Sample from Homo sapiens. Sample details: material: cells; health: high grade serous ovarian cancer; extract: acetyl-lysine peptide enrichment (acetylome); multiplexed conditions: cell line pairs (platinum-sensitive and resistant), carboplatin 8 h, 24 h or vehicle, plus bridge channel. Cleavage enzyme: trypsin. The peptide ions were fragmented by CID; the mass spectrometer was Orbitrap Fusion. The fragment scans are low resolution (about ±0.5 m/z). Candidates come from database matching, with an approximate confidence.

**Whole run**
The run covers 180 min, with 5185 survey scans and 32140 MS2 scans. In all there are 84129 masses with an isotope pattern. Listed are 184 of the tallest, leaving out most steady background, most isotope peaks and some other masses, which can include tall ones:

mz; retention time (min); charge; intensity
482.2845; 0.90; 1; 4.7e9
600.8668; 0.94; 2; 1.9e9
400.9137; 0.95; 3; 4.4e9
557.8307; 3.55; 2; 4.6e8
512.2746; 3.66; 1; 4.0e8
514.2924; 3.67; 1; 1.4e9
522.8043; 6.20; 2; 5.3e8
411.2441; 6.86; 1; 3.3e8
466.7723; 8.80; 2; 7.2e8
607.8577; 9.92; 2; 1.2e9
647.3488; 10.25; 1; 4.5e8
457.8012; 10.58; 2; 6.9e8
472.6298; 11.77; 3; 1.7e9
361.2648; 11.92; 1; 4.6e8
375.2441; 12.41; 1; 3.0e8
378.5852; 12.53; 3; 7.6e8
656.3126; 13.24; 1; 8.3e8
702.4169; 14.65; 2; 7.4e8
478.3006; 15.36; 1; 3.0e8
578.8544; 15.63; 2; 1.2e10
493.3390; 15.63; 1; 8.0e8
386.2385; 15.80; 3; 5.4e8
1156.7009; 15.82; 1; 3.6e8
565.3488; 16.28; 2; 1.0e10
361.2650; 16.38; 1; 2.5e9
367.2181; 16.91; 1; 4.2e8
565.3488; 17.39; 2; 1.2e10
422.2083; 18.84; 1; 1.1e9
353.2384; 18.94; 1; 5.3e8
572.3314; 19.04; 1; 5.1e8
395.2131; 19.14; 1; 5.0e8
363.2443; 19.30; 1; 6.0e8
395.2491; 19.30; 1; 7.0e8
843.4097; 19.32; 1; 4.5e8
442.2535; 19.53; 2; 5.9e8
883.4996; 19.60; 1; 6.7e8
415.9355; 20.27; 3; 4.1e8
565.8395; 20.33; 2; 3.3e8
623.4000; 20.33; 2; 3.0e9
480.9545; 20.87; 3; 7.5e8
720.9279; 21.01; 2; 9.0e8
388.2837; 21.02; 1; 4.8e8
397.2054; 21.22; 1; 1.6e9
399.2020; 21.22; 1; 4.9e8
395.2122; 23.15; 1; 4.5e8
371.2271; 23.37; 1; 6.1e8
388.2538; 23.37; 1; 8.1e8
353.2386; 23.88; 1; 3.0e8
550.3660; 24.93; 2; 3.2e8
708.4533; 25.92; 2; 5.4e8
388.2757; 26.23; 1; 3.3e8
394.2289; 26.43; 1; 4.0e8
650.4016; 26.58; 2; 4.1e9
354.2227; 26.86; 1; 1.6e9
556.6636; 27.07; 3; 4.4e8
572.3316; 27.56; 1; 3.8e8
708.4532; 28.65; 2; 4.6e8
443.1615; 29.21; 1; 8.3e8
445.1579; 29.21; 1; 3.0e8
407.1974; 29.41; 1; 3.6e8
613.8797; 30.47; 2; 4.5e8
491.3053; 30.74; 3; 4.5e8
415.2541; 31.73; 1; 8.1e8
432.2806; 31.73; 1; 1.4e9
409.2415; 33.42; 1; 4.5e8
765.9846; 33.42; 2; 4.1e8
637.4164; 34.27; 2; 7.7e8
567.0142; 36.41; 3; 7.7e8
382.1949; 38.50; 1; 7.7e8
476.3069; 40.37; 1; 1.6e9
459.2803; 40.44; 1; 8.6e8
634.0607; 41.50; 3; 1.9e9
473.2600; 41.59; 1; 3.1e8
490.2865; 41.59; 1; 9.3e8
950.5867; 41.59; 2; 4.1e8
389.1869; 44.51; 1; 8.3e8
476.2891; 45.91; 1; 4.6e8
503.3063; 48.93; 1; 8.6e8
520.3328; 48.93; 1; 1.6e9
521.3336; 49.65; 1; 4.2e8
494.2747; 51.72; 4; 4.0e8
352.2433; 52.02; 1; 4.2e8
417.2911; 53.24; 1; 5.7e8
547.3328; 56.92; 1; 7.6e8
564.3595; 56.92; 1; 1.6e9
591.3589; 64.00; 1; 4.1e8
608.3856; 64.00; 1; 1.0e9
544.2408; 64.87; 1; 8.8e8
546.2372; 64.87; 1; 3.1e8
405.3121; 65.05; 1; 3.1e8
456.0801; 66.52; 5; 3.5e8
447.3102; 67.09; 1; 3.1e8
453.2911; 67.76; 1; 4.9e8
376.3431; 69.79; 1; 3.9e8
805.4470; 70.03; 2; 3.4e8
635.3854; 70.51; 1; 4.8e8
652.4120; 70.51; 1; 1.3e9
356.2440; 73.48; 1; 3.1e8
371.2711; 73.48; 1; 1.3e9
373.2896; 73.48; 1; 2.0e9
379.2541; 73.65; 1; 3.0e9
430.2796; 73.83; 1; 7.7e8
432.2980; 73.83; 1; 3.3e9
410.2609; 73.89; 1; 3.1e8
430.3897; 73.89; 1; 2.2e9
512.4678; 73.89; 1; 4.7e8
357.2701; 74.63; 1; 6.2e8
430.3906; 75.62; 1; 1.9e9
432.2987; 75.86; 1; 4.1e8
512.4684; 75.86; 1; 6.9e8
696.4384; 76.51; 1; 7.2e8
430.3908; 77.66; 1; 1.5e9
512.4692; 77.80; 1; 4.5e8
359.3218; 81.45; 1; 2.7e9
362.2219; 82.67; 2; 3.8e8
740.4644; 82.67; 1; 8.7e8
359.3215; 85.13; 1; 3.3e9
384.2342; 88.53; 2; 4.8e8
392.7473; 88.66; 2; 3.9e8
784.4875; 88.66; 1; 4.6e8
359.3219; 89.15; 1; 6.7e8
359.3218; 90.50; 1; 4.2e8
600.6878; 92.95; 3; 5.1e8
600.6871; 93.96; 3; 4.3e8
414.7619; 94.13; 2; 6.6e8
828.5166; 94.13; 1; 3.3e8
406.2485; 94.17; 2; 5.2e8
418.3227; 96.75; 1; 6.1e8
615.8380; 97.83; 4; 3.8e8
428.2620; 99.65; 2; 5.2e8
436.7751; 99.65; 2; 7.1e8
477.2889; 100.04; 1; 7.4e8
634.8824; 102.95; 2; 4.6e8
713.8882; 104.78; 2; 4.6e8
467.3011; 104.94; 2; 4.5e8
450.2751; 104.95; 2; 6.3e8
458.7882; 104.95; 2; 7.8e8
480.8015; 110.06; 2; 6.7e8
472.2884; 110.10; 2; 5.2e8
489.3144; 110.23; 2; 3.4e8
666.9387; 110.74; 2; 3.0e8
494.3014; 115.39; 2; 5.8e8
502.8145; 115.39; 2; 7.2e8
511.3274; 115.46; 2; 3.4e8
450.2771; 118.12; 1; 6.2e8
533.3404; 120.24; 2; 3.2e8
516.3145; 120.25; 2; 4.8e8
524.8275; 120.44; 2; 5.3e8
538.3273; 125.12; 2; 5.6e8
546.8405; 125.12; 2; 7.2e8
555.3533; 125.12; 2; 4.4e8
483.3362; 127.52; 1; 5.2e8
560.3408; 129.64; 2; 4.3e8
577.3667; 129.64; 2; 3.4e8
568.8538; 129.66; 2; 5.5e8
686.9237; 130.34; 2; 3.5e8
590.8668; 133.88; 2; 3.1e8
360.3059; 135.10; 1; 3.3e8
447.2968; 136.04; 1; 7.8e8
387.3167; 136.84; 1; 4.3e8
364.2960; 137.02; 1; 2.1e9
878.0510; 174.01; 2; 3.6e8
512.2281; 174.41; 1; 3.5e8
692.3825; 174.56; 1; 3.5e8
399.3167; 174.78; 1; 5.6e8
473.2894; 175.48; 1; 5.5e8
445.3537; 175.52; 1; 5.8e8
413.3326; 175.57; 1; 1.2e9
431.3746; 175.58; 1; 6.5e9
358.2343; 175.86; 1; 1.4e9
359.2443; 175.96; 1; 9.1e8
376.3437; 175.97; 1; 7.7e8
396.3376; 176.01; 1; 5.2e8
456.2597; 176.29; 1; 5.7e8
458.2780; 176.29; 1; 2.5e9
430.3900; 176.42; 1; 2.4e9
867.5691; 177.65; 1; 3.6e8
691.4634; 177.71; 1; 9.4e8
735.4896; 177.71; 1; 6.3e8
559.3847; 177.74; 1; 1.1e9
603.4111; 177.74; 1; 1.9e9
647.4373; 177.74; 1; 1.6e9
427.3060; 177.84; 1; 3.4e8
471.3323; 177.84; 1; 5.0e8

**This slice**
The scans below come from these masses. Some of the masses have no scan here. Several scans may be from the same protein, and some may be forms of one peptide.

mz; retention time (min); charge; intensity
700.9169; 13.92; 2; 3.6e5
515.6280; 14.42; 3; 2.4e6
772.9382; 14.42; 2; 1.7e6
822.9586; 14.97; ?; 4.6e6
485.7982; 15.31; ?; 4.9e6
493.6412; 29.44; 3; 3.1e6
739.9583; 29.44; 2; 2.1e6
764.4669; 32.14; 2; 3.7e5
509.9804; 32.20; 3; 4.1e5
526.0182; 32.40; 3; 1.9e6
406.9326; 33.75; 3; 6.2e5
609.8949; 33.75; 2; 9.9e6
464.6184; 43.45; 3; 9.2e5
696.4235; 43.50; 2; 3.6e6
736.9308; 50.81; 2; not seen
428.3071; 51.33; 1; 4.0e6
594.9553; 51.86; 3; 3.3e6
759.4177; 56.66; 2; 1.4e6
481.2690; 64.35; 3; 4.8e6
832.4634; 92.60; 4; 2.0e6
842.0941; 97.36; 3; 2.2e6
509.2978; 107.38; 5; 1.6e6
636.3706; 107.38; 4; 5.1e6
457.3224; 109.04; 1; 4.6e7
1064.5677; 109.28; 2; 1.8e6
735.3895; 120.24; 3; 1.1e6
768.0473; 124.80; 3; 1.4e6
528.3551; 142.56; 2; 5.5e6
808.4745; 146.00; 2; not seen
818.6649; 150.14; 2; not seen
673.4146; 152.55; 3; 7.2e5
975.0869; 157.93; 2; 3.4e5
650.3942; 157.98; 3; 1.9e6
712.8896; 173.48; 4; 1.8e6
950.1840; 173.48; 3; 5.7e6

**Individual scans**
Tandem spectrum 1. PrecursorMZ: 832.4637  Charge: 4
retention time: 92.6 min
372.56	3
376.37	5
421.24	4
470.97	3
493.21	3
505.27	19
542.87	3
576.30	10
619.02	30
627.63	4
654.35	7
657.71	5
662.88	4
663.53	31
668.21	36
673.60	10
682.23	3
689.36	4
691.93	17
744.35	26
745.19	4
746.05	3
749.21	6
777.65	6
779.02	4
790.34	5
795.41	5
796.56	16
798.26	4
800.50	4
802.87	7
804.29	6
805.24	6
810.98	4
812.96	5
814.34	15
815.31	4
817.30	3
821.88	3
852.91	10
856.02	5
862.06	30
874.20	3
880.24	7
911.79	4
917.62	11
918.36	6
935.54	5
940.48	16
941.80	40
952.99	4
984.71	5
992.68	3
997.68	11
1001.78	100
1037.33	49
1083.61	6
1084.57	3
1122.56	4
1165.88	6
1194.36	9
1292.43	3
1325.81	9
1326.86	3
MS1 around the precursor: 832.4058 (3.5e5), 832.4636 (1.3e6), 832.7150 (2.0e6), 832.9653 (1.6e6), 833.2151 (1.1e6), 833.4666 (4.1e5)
Call: (+229.16)-SGVAEAPVGSK(+42.01)APSIDGK(+229.16)EELDLAEK(+229.16)
Assignment confidence: 0.99
Protein: Bromodomain-containing protein 8 (BRD8, Q9H0E9)
Annotated peaks: 1001.78 y14 2+; 1037.33 y15 2+; 941.80 b24 3+; 668.21 y14 3+; 663.53 b12 2+; 862.06 y20 3+; 619.02 b11-H2O 2+; 744.35 b6; 505.27 y2; 691.93 y15 3+; 940.48 b8; 796.56 y18 3+; 997.68 b9; 917.62 y6; 852.91 y11 2+; 576.30 y3; 1325.81 b12; 1194.36 y18 2+; 1165.88 y17 2+; 376.37 y1; 689.36 y4; 952.99 y13 2+; 745.19 b6 isotope; 1326.86 b12 isotope; 1292.43 y20 2+

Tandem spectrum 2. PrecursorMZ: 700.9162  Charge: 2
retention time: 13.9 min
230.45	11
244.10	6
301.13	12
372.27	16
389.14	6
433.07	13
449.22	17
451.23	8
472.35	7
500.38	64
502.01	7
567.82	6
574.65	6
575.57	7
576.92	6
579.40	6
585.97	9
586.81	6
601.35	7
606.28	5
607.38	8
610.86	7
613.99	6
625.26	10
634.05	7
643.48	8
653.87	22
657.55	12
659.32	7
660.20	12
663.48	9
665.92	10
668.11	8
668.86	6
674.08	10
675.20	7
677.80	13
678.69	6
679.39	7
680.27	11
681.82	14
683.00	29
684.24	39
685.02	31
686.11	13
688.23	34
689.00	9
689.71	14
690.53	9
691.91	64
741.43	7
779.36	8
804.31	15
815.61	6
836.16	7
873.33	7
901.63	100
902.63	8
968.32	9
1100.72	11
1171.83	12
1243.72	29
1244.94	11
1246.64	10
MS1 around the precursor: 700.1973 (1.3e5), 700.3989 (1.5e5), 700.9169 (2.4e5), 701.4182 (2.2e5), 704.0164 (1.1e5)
Call: (+229.16)-AAQPGSGK(+42.01)GK(+229.16)
Assignment confidence: 0.98
Protein: Lupus La protein (SSB, P05455)
Annotated peaks: 901.63 y7; 691.91 prec-H2O 2+; 500.38 b3; 372.27 b2; 804.31 y6; 433.07 y2; 660.20 y4; 301.13 b1; 1100.72 y9; 968.32 b8; 451.23 y7 2+; 643.48 y4-NH3; 902.63 y7 isotope; 741.43 b6; 472.35 a3; 579.40 b4-H2O

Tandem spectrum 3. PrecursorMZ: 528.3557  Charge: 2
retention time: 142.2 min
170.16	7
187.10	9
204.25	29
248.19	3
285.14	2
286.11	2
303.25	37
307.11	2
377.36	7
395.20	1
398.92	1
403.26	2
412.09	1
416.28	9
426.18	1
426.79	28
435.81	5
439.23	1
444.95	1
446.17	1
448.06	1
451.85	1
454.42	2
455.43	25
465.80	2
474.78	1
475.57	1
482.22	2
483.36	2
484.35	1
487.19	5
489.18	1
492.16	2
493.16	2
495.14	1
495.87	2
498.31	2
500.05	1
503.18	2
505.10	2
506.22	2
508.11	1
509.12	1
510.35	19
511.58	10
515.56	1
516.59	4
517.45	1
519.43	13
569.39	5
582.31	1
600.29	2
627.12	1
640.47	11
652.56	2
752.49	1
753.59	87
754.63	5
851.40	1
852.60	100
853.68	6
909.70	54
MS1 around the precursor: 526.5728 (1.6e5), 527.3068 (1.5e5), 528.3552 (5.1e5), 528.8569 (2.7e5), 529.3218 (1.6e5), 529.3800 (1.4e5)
Call: (+229.16)-LLLAIVGQ
Assignment confidence: 0.99
Protein: Annexin A7 (ANXA7, P20073)
Annotated peaks: 852.60 b6; 753.59 b5; 909.70 b7; 303.25 y3; 204.25 y2; 519.43 prec-H2O 2+; 640.47 b4; 187.10 y2-NH3; 416.28 y4; 853.68 b6 isotope; 754.63 b5 isotope; 487.19 y5; 569.39 b3; 286.11 y3-NH3; 285.14 y3-H2O

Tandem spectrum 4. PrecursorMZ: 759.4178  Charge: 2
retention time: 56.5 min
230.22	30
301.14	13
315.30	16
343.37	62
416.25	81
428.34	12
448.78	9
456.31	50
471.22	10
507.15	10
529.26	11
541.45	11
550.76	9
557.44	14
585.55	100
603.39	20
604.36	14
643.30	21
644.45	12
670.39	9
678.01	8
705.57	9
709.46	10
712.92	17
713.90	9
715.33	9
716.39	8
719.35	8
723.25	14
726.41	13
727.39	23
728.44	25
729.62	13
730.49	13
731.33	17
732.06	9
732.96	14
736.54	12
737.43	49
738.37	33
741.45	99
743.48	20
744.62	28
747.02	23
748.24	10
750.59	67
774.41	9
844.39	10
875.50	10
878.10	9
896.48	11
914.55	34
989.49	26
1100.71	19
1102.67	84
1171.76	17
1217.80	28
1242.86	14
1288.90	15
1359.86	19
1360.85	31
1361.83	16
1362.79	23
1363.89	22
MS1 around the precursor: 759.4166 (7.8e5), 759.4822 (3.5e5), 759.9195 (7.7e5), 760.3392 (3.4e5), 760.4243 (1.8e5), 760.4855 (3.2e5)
Call: (+229.16)-ADINTK(+42.01)WAATR
Assignment confidence: 0.99
Protein: Large ribosomal subunit protein eL14 (RPL14, P50914)
Annotated peaks: 1102.67 y9; 416.25 b2; 750.59 prec-H2O 2+; 914.55 b6; 744.62 b5; 1217.80 y10; 989.49 y8; 727.39 b5-NH3; 643.30 b4; 1100.71 b7; 1171.76 b8; 1242.86 b9; 301.14 b1; 726.41 b5-H2O; 896.48 b6-H2O; 529.26 b3; 875.50 y7; 774.41 y6

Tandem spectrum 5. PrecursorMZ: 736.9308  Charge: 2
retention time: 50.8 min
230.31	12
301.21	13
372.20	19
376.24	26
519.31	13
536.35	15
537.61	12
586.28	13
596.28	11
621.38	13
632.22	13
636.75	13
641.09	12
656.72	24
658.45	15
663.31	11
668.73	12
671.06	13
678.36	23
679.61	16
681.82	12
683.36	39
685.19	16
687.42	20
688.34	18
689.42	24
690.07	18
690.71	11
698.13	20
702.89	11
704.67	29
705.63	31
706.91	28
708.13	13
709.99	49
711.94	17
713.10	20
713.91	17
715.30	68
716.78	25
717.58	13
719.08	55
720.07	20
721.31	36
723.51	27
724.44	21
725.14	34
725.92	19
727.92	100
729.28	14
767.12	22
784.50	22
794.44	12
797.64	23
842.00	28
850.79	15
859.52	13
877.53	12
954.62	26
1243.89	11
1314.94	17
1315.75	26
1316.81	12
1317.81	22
Call: (+229.16)-AAFK(+42.01)TSYGK(+229.16)
Assignment confidence: 0.99
Protein: Annexin A7 (ANXA7, P20073)
Annotated peaks: 727.92 prec-H2O 2+; 683.36 y4; 376.24 y1; 954.62 y6; 689.42 b4; 784.50 y5; 372.20 b2; 859.52 b6-H2O; 301.21 b1; 519.31 b3; 877.53 b6; 596.28 y3

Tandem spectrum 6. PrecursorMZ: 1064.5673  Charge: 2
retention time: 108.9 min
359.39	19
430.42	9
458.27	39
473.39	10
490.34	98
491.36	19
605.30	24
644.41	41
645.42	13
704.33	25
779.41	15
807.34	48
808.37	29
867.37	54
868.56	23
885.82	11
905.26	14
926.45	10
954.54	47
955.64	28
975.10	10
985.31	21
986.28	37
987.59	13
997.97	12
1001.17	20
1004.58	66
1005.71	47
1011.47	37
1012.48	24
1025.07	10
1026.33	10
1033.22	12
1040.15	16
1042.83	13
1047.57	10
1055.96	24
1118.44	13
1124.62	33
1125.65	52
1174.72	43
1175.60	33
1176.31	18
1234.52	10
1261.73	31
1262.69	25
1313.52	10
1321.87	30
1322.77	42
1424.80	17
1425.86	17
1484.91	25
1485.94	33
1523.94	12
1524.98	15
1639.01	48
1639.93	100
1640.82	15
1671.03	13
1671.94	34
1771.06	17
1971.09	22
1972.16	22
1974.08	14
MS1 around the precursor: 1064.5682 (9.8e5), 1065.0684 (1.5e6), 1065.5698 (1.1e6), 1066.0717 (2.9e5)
Call: (+229.16)-EVWYFGLHYVDNK(+229.16)
Assignment confidence: 0.99
Protein: Ezrin (EZR, P15311)
Annotated peaks: 490.34 y2; 1004.58 y6; 867.37 y5; 807.34 b4; 1639.01 b11; 954.54 b5; 1005.71 y6 isotope; 1174.72 y8; 644.41 b3; 458.27 b2; 1011.47 b6; 1124.62 b7; 1175.60 y8 isotope; 1261.73 b8; 1321.87 y9; 808.37 b4 isotope; 955.64 b5 isotope; 1484.91 y10; 704.33 y4; 1262.69 b8 isotope; 605.30 y3; 1055.96 prec-H2O 2+; 1012.48 b6 isotope; 868.56 y5 isotope; 359.39 b1 or y1-NH3; 491.36 y2 isotope; 1425.86 b9 isotope; 1424.80 b9; 779.41 a4; 645.42 b3 isotope; 987.59 y6-NH3; 1671.03 y11; 1523.94 b10; 885.82 y12 2+; 926.45 a5; 473.39 y2-NH3; 430.42 a2

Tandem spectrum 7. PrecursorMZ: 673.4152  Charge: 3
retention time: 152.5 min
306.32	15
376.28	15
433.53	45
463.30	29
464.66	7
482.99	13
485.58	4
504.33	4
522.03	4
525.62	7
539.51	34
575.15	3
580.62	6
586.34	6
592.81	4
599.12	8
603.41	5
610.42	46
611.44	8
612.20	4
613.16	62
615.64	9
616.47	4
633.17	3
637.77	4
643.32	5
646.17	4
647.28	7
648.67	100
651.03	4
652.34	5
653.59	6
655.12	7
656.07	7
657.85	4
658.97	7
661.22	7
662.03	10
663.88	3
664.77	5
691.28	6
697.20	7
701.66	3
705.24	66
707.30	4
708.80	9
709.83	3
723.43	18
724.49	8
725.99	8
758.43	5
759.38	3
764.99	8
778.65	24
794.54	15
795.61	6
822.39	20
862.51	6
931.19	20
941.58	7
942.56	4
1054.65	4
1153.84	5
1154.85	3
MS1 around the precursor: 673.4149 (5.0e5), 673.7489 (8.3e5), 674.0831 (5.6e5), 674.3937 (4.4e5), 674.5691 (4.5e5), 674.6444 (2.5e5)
Call: (+229.16)-K(+229.16)YDVLFALFSK(+229.16)
Assignment confidence: 0.99
Protein: Retinoblastoma-associated protein (RB1, P06400)
Annotated peaks: 648.67 b7 2+; 705.24 b8 2+; 613.16 b6 2+; 610.42 y3; 433.53 b3 2+; 539.51 b5 2+; 463.30 y2; 778.65 b9 2+; 822.39 b10 2+; 723.43 y4; 794.54 y5; 376.28 y1; 482.99 b4 2+; 724.49 y4 isotope; 611.44 y3 isotope; 941.58 y6; 795.61 y5 isotope; 1153.84 y8; 942.56 y6 isotope; 1054.65 y7; 1154.85 y8 isotope

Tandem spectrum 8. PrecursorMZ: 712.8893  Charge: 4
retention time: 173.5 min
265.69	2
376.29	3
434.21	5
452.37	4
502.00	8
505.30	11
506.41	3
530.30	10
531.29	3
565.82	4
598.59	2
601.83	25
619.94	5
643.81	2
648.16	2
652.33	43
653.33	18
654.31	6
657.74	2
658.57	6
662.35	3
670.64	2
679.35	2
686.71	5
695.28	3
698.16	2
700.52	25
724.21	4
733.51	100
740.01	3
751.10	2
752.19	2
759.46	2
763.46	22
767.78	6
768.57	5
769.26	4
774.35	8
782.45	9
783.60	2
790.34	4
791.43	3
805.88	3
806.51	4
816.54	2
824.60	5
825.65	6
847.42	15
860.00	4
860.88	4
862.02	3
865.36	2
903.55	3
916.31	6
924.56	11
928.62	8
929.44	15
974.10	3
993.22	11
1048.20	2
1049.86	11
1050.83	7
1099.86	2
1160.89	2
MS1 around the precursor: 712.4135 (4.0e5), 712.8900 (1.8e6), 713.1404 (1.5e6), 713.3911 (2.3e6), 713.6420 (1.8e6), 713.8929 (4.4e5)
Call: (+229.16)-STTTIGLVQALGAHLYQNVFAC(+57.02)VR
Assignment confidence: 0.99
Protein: C-1-tetrahydrofolate synthase, cytoplasmic (MTHFD1, P11586)
Annotated peaks: 733.51 b5; 652.33 y5; 653.33 y5 isotope; 847.42 y7-H2O or b15 2+; 1049.86 b18 2+; 505.30 y4; 928.62 b16 2+; 767.78 y13 2+; 434.21 y3; 824.60 y14 2+; 860.00 y15 2+; 903.55 b7; 506.41 y4 isotope; 865.36 y7

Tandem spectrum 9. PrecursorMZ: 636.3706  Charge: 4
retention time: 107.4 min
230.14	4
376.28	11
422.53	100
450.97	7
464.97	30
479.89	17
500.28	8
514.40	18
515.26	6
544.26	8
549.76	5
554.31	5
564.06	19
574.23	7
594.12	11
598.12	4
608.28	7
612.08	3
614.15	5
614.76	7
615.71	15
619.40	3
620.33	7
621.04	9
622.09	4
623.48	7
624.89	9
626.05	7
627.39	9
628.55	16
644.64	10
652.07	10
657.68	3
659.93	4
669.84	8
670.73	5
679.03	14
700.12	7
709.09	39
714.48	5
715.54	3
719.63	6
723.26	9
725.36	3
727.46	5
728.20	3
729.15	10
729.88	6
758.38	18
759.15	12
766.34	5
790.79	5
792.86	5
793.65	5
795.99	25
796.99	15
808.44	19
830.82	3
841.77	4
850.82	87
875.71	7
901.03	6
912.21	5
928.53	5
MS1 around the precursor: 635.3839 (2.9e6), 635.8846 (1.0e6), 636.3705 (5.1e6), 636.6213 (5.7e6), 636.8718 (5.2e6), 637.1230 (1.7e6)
Call: (+229.16)-RGEK(+42.01)GEVVETVEDVIVRK(+229.16)
Assignment confidence: 0.99
Protein: Bromodomain-containing protein 8 (BRD8, Q9H0E9)
Annotated peaks: 422.53 y5 2+; 850.82 b13 2+; 709.09 y10 2+; 464.97 b6 2+; 564.06 b8 2+; 808.44 y12 2+; 514.40 b7 2+ or y2-H2O; 758.38 y11 2+; 479.89 y6 2+; 628.55 b9 2+; 679.03 b10 2+; 594.12 y8 2+; 376.28 y1; 644.64 y9 2+; 723.26 b17 3+; 669.84 b10-H2O 2+; 901.03 y14 2+; 554.31 b3-H2O; 928.53 b6

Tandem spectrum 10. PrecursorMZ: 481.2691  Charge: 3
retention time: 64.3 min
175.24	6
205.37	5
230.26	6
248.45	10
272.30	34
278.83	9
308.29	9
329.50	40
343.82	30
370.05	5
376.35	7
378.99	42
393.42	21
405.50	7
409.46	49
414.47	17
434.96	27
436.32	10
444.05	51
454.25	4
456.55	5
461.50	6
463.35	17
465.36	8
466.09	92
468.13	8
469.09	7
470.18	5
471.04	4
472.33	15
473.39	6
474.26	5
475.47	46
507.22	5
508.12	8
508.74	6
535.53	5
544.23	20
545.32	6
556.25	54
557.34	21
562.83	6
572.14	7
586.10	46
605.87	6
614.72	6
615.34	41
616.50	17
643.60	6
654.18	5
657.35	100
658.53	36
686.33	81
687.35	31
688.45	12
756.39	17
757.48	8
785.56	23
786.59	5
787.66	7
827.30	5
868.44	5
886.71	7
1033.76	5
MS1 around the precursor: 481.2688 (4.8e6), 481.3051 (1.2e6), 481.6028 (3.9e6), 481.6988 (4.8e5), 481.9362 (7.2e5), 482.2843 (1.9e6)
Call: (+229.16)-GWAAAVTFHPR
Assignment confidence: 0.99
Protein: Phosphoribosylformylglycinamidine synthase (PFAS, O15067)
Annotated peaks: 657.35 y5; 686.33 b5; 556.25 y4; 444.05 b7 2+; 409.46 y3; 475.47 prec-H2O 3+; 586.10 b9 2+; 378.99 y6 2+; 615.34 b4; 329.50 y5 2+; 658.53 y5 isotope; 272.30 y2; 687.35 b5 isotope; 343.82 b5 2+; 434.96 b7-H2O 2+; 785.56 b6; 393.42 b6 2+; 557.34 y4 isotope; 544.23 b3; 616.50 b4 isotope; 756.39 y6; 414.47 y7 2+; 308.29 b4 2+; 278.83 y4 2+; 757.48 y6 isotope; 545.32 b3 isotope; 175.24 y1; 786.59 b6 isotope; 868.44 b7-H2O; 827.30 y7

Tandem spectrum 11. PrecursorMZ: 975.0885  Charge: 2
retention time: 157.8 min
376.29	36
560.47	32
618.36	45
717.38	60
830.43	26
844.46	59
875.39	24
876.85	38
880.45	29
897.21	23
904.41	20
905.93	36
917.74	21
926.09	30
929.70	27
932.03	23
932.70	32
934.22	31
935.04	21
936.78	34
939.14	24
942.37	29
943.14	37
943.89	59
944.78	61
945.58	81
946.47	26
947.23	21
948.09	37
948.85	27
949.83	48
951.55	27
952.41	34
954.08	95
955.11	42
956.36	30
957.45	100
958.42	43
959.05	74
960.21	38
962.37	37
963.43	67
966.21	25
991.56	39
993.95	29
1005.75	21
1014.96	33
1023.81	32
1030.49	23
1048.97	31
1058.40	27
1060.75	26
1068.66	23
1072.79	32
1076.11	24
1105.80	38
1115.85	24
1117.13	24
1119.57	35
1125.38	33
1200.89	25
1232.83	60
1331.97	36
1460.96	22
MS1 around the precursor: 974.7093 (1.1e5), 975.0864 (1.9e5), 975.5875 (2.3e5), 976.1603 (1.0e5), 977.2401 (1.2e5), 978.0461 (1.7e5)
Call: (+229.16)-MVSAVLQFGNIALK(+229.16)
Assignment confidence: 0.99
Protein: Myosin-14 (MYH14, Q7Z406)
Annotated peaks: 717.38 b5; 1232.83 y9; 844.46 y6; 618.36 b4; 991.56 y7; 1105.80 b8; 1331.97 y10; 376.29 y1; 1119.57 y8; 560.47 y3; 830.43 b6; 966.21 prec-H2O 2+; 1460.96 b12

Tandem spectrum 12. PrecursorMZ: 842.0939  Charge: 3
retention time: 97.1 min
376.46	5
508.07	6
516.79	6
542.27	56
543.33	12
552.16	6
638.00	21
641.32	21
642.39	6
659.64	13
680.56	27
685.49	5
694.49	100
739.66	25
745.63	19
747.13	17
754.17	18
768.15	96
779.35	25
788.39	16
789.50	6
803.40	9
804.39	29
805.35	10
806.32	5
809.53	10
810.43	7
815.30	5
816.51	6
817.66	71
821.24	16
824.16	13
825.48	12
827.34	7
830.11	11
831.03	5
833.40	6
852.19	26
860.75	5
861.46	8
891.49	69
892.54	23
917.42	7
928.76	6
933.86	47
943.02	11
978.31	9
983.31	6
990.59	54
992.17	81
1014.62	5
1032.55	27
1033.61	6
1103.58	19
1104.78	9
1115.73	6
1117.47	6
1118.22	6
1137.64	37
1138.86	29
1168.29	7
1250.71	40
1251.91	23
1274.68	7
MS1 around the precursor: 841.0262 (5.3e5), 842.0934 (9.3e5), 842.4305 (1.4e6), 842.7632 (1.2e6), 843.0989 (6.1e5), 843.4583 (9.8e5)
Call: (+229.16)-TSAK(+42.01)EEDAFHFVSYVPVNGR
Assignment confidence: 0.99
Protein: Ubiquitin carboxyl-terminal hydrolase isozyme L5 (UCHL5, Q9Y5K5)
Annotated peaks: 694.49 b10 2+; 768.15 b11 2+; 992.17 b15 2+; 817.66 b12 2+; 891.49 y8; 542.27 y5; 990.59 y9; 933.86 y16 2+; 1250.71 b9; 1137.64 y10; 804.39 y7 or y14 2+; 1032.55 b7; 852.19 b13-H2O 2+; 892.54 y8 isotope; 641.32 y6; 638.00 y11 2+; 1103.58 b8; 747.13 y13 2+; 788.39 b5; 543.33 y5 isotope; 1274.68 y11; 917.42 b6; 789.50 b5 isotope; 1033.61 b7 isotope; 516.79 b7 2+; 685.49 b10-H2O 2+; 1014.62 b7-H2O

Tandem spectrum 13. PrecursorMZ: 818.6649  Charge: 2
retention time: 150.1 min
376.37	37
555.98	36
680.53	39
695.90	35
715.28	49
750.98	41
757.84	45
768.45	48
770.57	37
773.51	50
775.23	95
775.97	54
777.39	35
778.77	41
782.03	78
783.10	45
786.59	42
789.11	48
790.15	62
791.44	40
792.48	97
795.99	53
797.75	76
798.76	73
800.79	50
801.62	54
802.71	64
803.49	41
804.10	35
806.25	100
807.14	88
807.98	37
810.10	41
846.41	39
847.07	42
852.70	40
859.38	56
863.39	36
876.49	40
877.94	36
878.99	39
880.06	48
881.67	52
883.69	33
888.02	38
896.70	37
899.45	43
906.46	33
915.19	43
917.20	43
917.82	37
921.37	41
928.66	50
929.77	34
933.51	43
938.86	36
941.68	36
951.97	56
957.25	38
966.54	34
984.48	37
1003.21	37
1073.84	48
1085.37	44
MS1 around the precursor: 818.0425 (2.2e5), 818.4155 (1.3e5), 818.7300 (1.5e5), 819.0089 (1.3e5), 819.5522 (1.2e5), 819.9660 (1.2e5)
Call: unassigned

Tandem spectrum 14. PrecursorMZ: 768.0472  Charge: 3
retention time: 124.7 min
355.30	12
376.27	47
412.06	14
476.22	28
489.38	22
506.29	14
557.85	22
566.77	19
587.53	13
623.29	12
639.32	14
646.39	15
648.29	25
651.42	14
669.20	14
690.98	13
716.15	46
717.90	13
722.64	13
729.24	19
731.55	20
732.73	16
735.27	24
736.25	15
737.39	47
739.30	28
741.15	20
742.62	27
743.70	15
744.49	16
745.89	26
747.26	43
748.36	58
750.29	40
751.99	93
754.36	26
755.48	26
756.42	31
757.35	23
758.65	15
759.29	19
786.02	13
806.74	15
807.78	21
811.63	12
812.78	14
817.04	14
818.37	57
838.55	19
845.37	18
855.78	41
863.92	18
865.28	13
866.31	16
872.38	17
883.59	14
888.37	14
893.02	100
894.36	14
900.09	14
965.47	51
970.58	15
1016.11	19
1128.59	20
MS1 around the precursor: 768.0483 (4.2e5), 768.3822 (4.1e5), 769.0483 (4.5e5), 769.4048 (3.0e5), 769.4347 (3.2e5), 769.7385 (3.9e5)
Call: unassigned

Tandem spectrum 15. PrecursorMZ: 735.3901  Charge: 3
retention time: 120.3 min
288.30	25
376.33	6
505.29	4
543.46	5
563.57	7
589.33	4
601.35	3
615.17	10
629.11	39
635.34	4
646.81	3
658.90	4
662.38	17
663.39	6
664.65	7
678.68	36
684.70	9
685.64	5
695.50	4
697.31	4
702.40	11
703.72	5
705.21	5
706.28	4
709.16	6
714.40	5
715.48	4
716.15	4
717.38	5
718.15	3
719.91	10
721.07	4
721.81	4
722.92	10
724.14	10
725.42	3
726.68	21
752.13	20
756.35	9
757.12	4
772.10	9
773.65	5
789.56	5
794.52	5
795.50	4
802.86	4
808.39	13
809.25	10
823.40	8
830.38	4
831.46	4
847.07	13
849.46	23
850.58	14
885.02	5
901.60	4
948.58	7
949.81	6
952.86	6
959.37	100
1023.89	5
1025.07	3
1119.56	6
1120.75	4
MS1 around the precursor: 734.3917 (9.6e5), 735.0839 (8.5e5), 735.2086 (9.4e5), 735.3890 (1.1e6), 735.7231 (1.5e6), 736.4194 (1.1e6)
Call: (+229.16)-YVAVPAC(+57.02)EHVFIWDLR
Assignment confidence: 0.99
Protein: WD repeat-containing protein 3 (WDR3, Q9UNX4)
Annotated peaks: 959.37 b14 2+; 629.11 b9 2+; 678.68 b10 2+; 288.30 y2; 849.46 y6; 752.13 b11 2+; 662.38 b4; 850.58 y6 isotope; 808.39 b12 2+; 702.40 y5; 772.10 y12 2+; 948.58 y7; 1119.56 b8; 663.39 b4 isotope; 543.46 y8 2+; 831.46 y6-H2O; 589.33 y4; 1120.75 b8 isotope; 901.60 b13 2+

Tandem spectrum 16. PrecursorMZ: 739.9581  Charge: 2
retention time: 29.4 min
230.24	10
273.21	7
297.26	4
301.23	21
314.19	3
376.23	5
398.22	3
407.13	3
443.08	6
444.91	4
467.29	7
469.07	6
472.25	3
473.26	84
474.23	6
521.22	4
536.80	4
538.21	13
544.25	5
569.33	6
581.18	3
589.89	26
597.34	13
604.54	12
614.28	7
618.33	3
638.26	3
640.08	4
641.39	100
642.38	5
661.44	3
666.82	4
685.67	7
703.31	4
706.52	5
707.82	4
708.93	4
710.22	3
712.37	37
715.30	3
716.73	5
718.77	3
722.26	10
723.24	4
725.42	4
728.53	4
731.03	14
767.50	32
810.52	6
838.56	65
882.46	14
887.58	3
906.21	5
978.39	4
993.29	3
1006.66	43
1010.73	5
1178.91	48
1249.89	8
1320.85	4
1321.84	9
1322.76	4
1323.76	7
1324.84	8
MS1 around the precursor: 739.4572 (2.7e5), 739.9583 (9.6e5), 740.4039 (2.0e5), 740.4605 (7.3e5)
Call: (+229.16)-APAQK(+42.01)APAPK(+229.16)
Assignment confidence: 0.99
Protein: Large ribosomal subunit protein eL14 (RPL14, P50914)
Annotated peaks: 641.39 y4; 473.26 y2; 838.56 b6; 1178.91 y9; 1006.66 b8; 712.37 y5; 767.50 b5; 589.89 y9 2+; 301.23 b1; 882.46 y6; 731.03 prec-H2O 2+; 597.34 b4; 273.21 a1; 569.33 a4; 474.23 y2 isotope; 810.52 a6; 544.25 y3; 642.38 y4 isotope; 376.23 y1; 1010.73 y7; 398.22 b2

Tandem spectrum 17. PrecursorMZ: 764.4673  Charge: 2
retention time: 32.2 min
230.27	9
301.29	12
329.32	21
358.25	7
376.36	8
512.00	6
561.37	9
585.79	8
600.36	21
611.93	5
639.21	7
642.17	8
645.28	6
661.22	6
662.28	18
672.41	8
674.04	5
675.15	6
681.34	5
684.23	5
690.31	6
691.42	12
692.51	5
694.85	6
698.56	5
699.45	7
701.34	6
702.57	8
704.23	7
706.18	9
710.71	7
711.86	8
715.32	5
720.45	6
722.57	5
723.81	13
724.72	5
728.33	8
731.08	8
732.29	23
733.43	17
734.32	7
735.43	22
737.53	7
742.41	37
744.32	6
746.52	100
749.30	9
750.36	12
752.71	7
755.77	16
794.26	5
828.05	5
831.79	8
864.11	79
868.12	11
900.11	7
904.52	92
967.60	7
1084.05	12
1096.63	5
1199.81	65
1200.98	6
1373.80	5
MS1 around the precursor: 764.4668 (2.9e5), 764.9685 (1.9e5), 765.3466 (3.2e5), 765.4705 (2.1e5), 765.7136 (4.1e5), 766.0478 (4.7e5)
Call: (+229.16)-VPAQK(+42.01)ATGQK(+229.16)
Assignment confidence: 0.99
Protein: Large ribosomal subunit protein eL14 (RPL14, P50914)
Annotated peaks: 1199.81 y9; 329.32 b1; 600.36 y9 2+; 662.28 y4; 755.77 prec-H2O 2+; 301.29 a1; 561.37 y3; 376.36 y1; 967.60 b7; 1200.98 y9 isotope; 715.32 y5-H2O

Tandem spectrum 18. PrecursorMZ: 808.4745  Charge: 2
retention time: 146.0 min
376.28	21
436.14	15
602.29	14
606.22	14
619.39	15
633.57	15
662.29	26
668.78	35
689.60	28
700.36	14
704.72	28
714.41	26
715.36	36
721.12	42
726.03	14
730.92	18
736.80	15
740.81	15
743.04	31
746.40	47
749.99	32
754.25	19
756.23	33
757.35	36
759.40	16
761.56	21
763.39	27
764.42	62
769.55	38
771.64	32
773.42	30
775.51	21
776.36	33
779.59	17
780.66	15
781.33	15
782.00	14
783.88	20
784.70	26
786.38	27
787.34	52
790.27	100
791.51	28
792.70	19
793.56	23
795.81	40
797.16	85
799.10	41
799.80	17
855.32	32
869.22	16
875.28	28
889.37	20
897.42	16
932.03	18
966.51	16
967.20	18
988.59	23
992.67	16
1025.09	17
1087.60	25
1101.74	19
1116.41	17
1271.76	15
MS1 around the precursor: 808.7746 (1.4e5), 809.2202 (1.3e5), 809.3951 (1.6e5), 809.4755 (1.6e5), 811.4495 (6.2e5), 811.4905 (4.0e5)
Call: (+229.16)-DGLSC(+57.02)LIVLLQR
Assignment confidence: 0.90
Protein: HEAT repeat-containing protein 1 (HEATR1, Q9H583)
Annotated peaks: 799.10 prec-H2O 2+; 875.28 b6; 1087.60 b8; 988.59 b7; 1101.74 y9; 1271.76 y11; 602.29 b4

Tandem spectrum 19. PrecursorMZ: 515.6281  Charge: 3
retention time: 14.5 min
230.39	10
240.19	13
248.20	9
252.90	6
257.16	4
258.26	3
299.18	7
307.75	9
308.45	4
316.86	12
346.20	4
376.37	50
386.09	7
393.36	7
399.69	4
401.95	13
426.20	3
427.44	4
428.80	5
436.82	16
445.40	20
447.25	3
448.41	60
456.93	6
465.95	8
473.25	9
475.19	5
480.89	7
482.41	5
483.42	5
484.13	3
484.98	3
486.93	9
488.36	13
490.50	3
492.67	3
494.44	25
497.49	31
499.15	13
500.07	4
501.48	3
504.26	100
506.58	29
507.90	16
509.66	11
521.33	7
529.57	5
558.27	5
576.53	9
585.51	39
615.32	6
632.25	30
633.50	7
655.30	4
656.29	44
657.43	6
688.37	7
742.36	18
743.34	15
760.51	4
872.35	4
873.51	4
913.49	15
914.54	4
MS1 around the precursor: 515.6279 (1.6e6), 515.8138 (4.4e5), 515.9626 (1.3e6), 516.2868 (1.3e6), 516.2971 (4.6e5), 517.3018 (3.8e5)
Call: (+229.16)-EEPASK(+42.01)QQK(+229.16)
Assignment confidence: 0.99
Protein: Lupus La protein (SSB, P05455)
Annotated peaks: 504.26 y2; 448.41 b6-H2O 2+; 376.37 y1; 656.29 b4; 585.51 b8 2+; 632.25 y3; 445.40 y5 2+; 913.49 b6; 401.95 y4 2+; 488.36 b2; 316.86 y3 2+; 509.66 prec-H2O 3+; 576.53 b8-H2O 2+; 480.89 y6 2+; 657.43 b4 isotope; 615.32 y3-NH3; 914.54 b6 isotope

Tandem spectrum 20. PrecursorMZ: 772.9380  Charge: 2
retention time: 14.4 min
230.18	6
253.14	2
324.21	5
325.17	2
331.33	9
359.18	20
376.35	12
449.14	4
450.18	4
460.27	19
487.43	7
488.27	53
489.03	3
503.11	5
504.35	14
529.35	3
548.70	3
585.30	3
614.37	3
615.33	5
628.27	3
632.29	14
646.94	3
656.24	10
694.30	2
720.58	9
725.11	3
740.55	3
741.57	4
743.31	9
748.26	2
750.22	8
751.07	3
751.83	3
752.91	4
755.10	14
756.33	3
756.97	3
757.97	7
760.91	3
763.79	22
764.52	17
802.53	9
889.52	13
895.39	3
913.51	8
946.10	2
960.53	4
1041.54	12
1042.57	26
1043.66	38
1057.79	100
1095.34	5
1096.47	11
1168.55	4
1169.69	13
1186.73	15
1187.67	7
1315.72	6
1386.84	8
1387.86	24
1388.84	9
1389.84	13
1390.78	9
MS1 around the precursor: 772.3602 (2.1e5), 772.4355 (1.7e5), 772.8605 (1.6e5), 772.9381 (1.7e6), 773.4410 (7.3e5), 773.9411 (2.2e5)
Same neutral mass as scan 19, in a different charge state and at about the same time. Shared peaks include scan 19's b2, b4, b6, y1, y2 and y3.
Call: (+229.16)-EEPASK(+42.01)QQK(+229.16)
Assignment confidence: 0.99
Protein: Lupus La protein (SSB, P05455)
Annotated peaks: 1057.79 y7; 488.27 b2; 763.79 prec-H2O 2+; 359.18 b1; 460.27 a2; 1186.73 y8; 632.29 y3; 504.35 y2; 889.52 y5; 1169.69 b8; 376.35 y1; 1041.54 b7; 656.24 b4; 331.33 a1; 743.31 b5; 802.53 y4; 913.51 b6; 1187.67 y8 isotope; 487.43 y2-NH3; 615.33 y3-NH3; 960.53 y6; 1168.55 y8-H2O; 529.35 y7 2+; 628.27 a4; 614.37 y3-H2O; 895.39 b6-H2O; 585.30 b3

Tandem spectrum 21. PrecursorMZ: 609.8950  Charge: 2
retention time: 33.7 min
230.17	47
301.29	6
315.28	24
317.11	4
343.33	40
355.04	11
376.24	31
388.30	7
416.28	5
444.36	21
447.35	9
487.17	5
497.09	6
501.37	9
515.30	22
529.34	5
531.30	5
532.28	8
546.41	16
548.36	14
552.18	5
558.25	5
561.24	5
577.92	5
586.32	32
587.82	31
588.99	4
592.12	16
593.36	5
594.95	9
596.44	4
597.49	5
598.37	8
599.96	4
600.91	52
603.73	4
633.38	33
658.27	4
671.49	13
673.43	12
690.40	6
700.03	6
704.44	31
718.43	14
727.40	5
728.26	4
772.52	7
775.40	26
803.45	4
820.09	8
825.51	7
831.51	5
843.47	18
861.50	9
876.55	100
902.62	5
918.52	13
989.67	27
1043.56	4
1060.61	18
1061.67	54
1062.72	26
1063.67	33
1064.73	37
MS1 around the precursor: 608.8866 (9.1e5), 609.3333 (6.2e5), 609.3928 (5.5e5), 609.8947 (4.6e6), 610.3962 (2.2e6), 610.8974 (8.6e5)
Call: (+229.16)-ITAASK(+42.01)K(+229.16)
Assignment confidence: 0.99
Protein: Large ribosomal subunit protein eL14 (RPL14, P50914)
Annotated peaks: 876.55 y6; 600.91 prec-H2O 2+; 343.33 b1; 633.38 y3; 586.32 b4; 376.24 y1; 704.44 y4; 775.40 y5; 315.28 a1; 515.30 b3; 444.36 b2; 843.47 b6; 546.41 y2; 673.43 b5; 388.30 y5 2+; 825.51 b6-H2O; 529.34 y2-NH3; 416.28 a2

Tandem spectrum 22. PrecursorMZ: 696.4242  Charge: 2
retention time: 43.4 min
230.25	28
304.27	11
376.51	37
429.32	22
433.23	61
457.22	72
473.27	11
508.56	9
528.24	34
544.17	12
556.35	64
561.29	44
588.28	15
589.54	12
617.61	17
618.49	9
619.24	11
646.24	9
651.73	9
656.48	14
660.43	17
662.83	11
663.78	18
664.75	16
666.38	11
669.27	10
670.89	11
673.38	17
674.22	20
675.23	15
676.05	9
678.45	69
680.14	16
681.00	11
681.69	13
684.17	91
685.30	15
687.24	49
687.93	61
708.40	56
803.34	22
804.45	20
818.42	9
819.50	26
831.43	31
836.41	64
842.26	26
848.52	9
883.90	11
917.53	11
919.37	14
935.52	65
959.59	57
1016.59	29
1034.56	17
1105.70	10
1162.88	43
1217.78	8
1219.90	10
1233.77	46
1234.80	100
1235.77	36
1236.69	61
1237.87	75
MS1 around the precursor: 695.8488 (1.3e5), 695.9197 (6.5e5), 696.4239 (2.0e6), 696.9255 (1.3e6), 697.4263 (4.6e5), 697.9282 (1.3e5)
Call: (+229.16)-GK(+42.01)VQFQGK(+229.16)
Assignment confidence: 0.99
Protein: Lupus La protein (SSB, P05455)
Annotated peaks: 457.22 b2; 935.52 y6; 836.41 y5; 556.35 b3; 433.23 y2; 959.59 b6; 708.40 y4; 687.24 prec-H2O 2+; 561.29 y3; 528.24 a3; 831.43 b5; 1016.59 b7; 429.32 a2; 917.53 y6-H2O; 666.38 b4-H2O; 1105.70 y7

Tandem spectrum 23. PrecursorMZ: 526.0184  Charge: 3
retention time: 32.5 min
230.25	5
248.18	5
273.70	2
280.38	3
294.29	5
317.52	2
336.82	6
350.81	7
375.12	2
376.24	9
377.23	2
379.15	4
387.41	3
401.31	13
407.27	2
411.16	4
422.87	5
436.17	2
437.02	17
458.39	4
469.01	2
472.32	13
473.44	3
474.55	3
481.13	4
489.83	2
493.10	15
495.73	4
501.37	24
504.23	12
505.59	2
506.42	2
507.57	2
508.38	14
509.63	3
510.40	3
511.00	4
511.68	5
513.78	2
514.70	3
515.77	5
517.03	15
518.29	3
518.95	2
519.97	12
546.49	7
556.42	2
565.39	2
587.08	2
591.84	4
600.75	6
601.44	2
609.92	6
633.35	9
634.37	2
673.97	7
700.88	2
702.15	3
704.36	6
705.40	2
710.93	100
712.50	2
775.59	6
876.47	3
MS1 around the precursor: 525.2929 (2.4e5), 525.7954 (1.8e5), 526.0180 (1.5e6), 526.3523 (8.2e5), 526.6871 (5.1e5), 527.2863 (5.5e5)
Compared with scan 21, this peptide measures about 357.26 Da heavier. Shared peaks include scan 21's y1, y2, y3, y4, y5 and y6.
Call: (+229.16)-K(+229.16)ITAASK(+42.01)K(+229.16)
Assignment confidence: 0.99
Protein: Large ribosomal subunit protein eL14 (RPL14, P50914)
Annotated peaks: 437.02 b4 2+; 472.32 b5 2+; 401.31 b3 2+ or b7 3+; 519.97 prec-H2O 3+; 633.35 y3; 376.24 y1; 546.49 y2; 704.36 y4; 775.59 y5; 515.77 b6 2+; 876.47 y6; 705.40 y4 isotope; 377.23 y1 isotope; 634.37 y3 isotope

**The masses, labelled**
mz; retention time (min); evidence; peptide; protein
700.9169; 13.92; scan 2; (+229.16)-AAQPGSGK(+42.01)GK(+229.16); SSB
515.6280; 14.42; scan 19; (+229.16)-EEPASK(+42.01)QQK(+229.16); SSB
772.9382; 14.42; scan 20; (+229.16)-EEPASK(+42.01)QQK(+229.16); SSB
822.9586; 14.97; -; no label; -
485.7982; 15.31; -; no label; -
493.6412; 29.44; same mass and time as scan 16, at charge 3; (+229.16)-APAQK(+42.01)APAPK(+229.16); RPL14
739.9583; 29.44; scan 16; (+229.16)-APAQK(+42.01)APAPK(+229.16); RPL14
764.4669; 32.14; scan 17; (+229.16)-VPAQK(+42.01)ATGQK(+229.16); RPL14
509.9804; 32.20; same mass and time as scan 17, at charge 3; (+229.16)-VPAQK(+42.01)ATGQK(+229.16); RPL14
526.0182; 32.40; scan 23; (+229.16)-K(+229.16)ITAASK(+42.01)K(+229.16); RPL14
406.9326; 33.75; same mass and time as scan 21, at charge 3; (+229.16)-ITAASK(+42.01)K(+229.16); RPL14
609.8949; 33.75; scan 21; (+229.16)-ITAASK(+42.01)K(+229.16); RPL14
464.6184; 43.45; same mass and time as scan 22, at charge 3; (+229.16)-GK(+42.01)VQFQGK(+229.16); SSB
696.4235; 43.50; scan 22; (+229.16)-GK(+42.01)VQFQGK(+229.16); SSB
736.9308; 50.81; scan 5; (+229.16)-AAFK(+42.01)TSYGK(+229.16); ANXA7
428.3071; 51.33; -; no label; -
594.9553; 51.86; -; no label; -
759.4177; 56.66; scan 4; (+229.16)-ADINTK(+42.01)WAATR; RPL14
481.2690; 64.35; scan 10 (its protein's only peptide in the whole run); (+229.16)-GWAAAVTFHPR; PFAS (rests on one peptide)
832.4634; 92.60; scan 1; (+229.16)-SGVAEAPVGSK(+42.01)APSIDGK(+229.16)EELDLAEK(+229.16); BRD8
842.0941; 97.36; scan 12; (+229.16)-TSAK(+42.01)EEDAFHFVSYVPVNGR; UCHL5
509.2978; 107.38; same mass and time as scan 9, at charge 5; (+229.16)-RGEK(+42.01)GEVVETVEDVIVRK(+229.16); BRD8
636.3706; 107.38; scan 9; (+229.16)-RGEK(+42.01)GEVVETVEDVIVRK(+229.16); BRD8
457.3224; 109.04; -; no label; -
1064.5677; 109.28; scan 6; (+229.16)-EVWYFGLHYVDNK(+229.16); EZR
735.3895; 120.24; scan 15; (+229.16)-YVAVPAC(+57.02)EHVFIWDLR; WDR3
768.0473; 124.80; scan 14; no label; -
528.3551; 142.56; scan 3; (+229.16)-LLLAIVGQ; ANXA7
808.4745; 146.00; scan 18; (+229.16)-DGLSC(+57.02)LIVLLQR; HEATR1
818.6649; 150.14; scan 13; no label; -
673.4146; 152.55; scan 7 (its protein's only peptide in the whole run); (+229.16)-K(+229.16)YDVLFALFSK(+229.16); RB1 (rests on one peptide)
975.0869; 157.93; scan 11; (+229.16)-MVSAVLQFGNIALK(+229.16); MYH14
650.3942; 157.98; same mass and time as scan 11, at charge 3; (+229.16)-MVSAVLQFGNIALK(+229.16); MYH14
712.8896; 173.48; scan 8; (+229.16)-STTTIGLVQALGAHLYQNVFAC(+57.02)VR; MTHFD1
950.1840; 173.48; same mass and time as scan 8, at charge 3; (+229.16)-STTTIGLVQALGAHLYQNVFAC(+57.02)VR; MTHFD1

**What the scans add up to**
- Scans 1 and 9: 2 peptides of Bromodomain-containing protein 8 (BRD8, Q9H0E9). These scans cover residues 82-99 and 374-399 of its 1235 residues.
- Scans 2, 19, 20 and 22: 3 peptides of Lupus La protein (SSB, P05455). These scans cover residues 345-360 and 392-400 of its 408 residues.
- Scans 3 and 5: 2 peptides of Annexin A7 (ANXA7, P20073). These scans cover residues 225-233 and 481-488 of its 488 residues.
- Scans 4, 16, 17, 21 and 23: 5 peptides of Large ribosomal subunit protein eL14 (RPL14, P50914). These scans cover residues 80-90, 165-172, 178-187 and 200-209 of its 215 residues.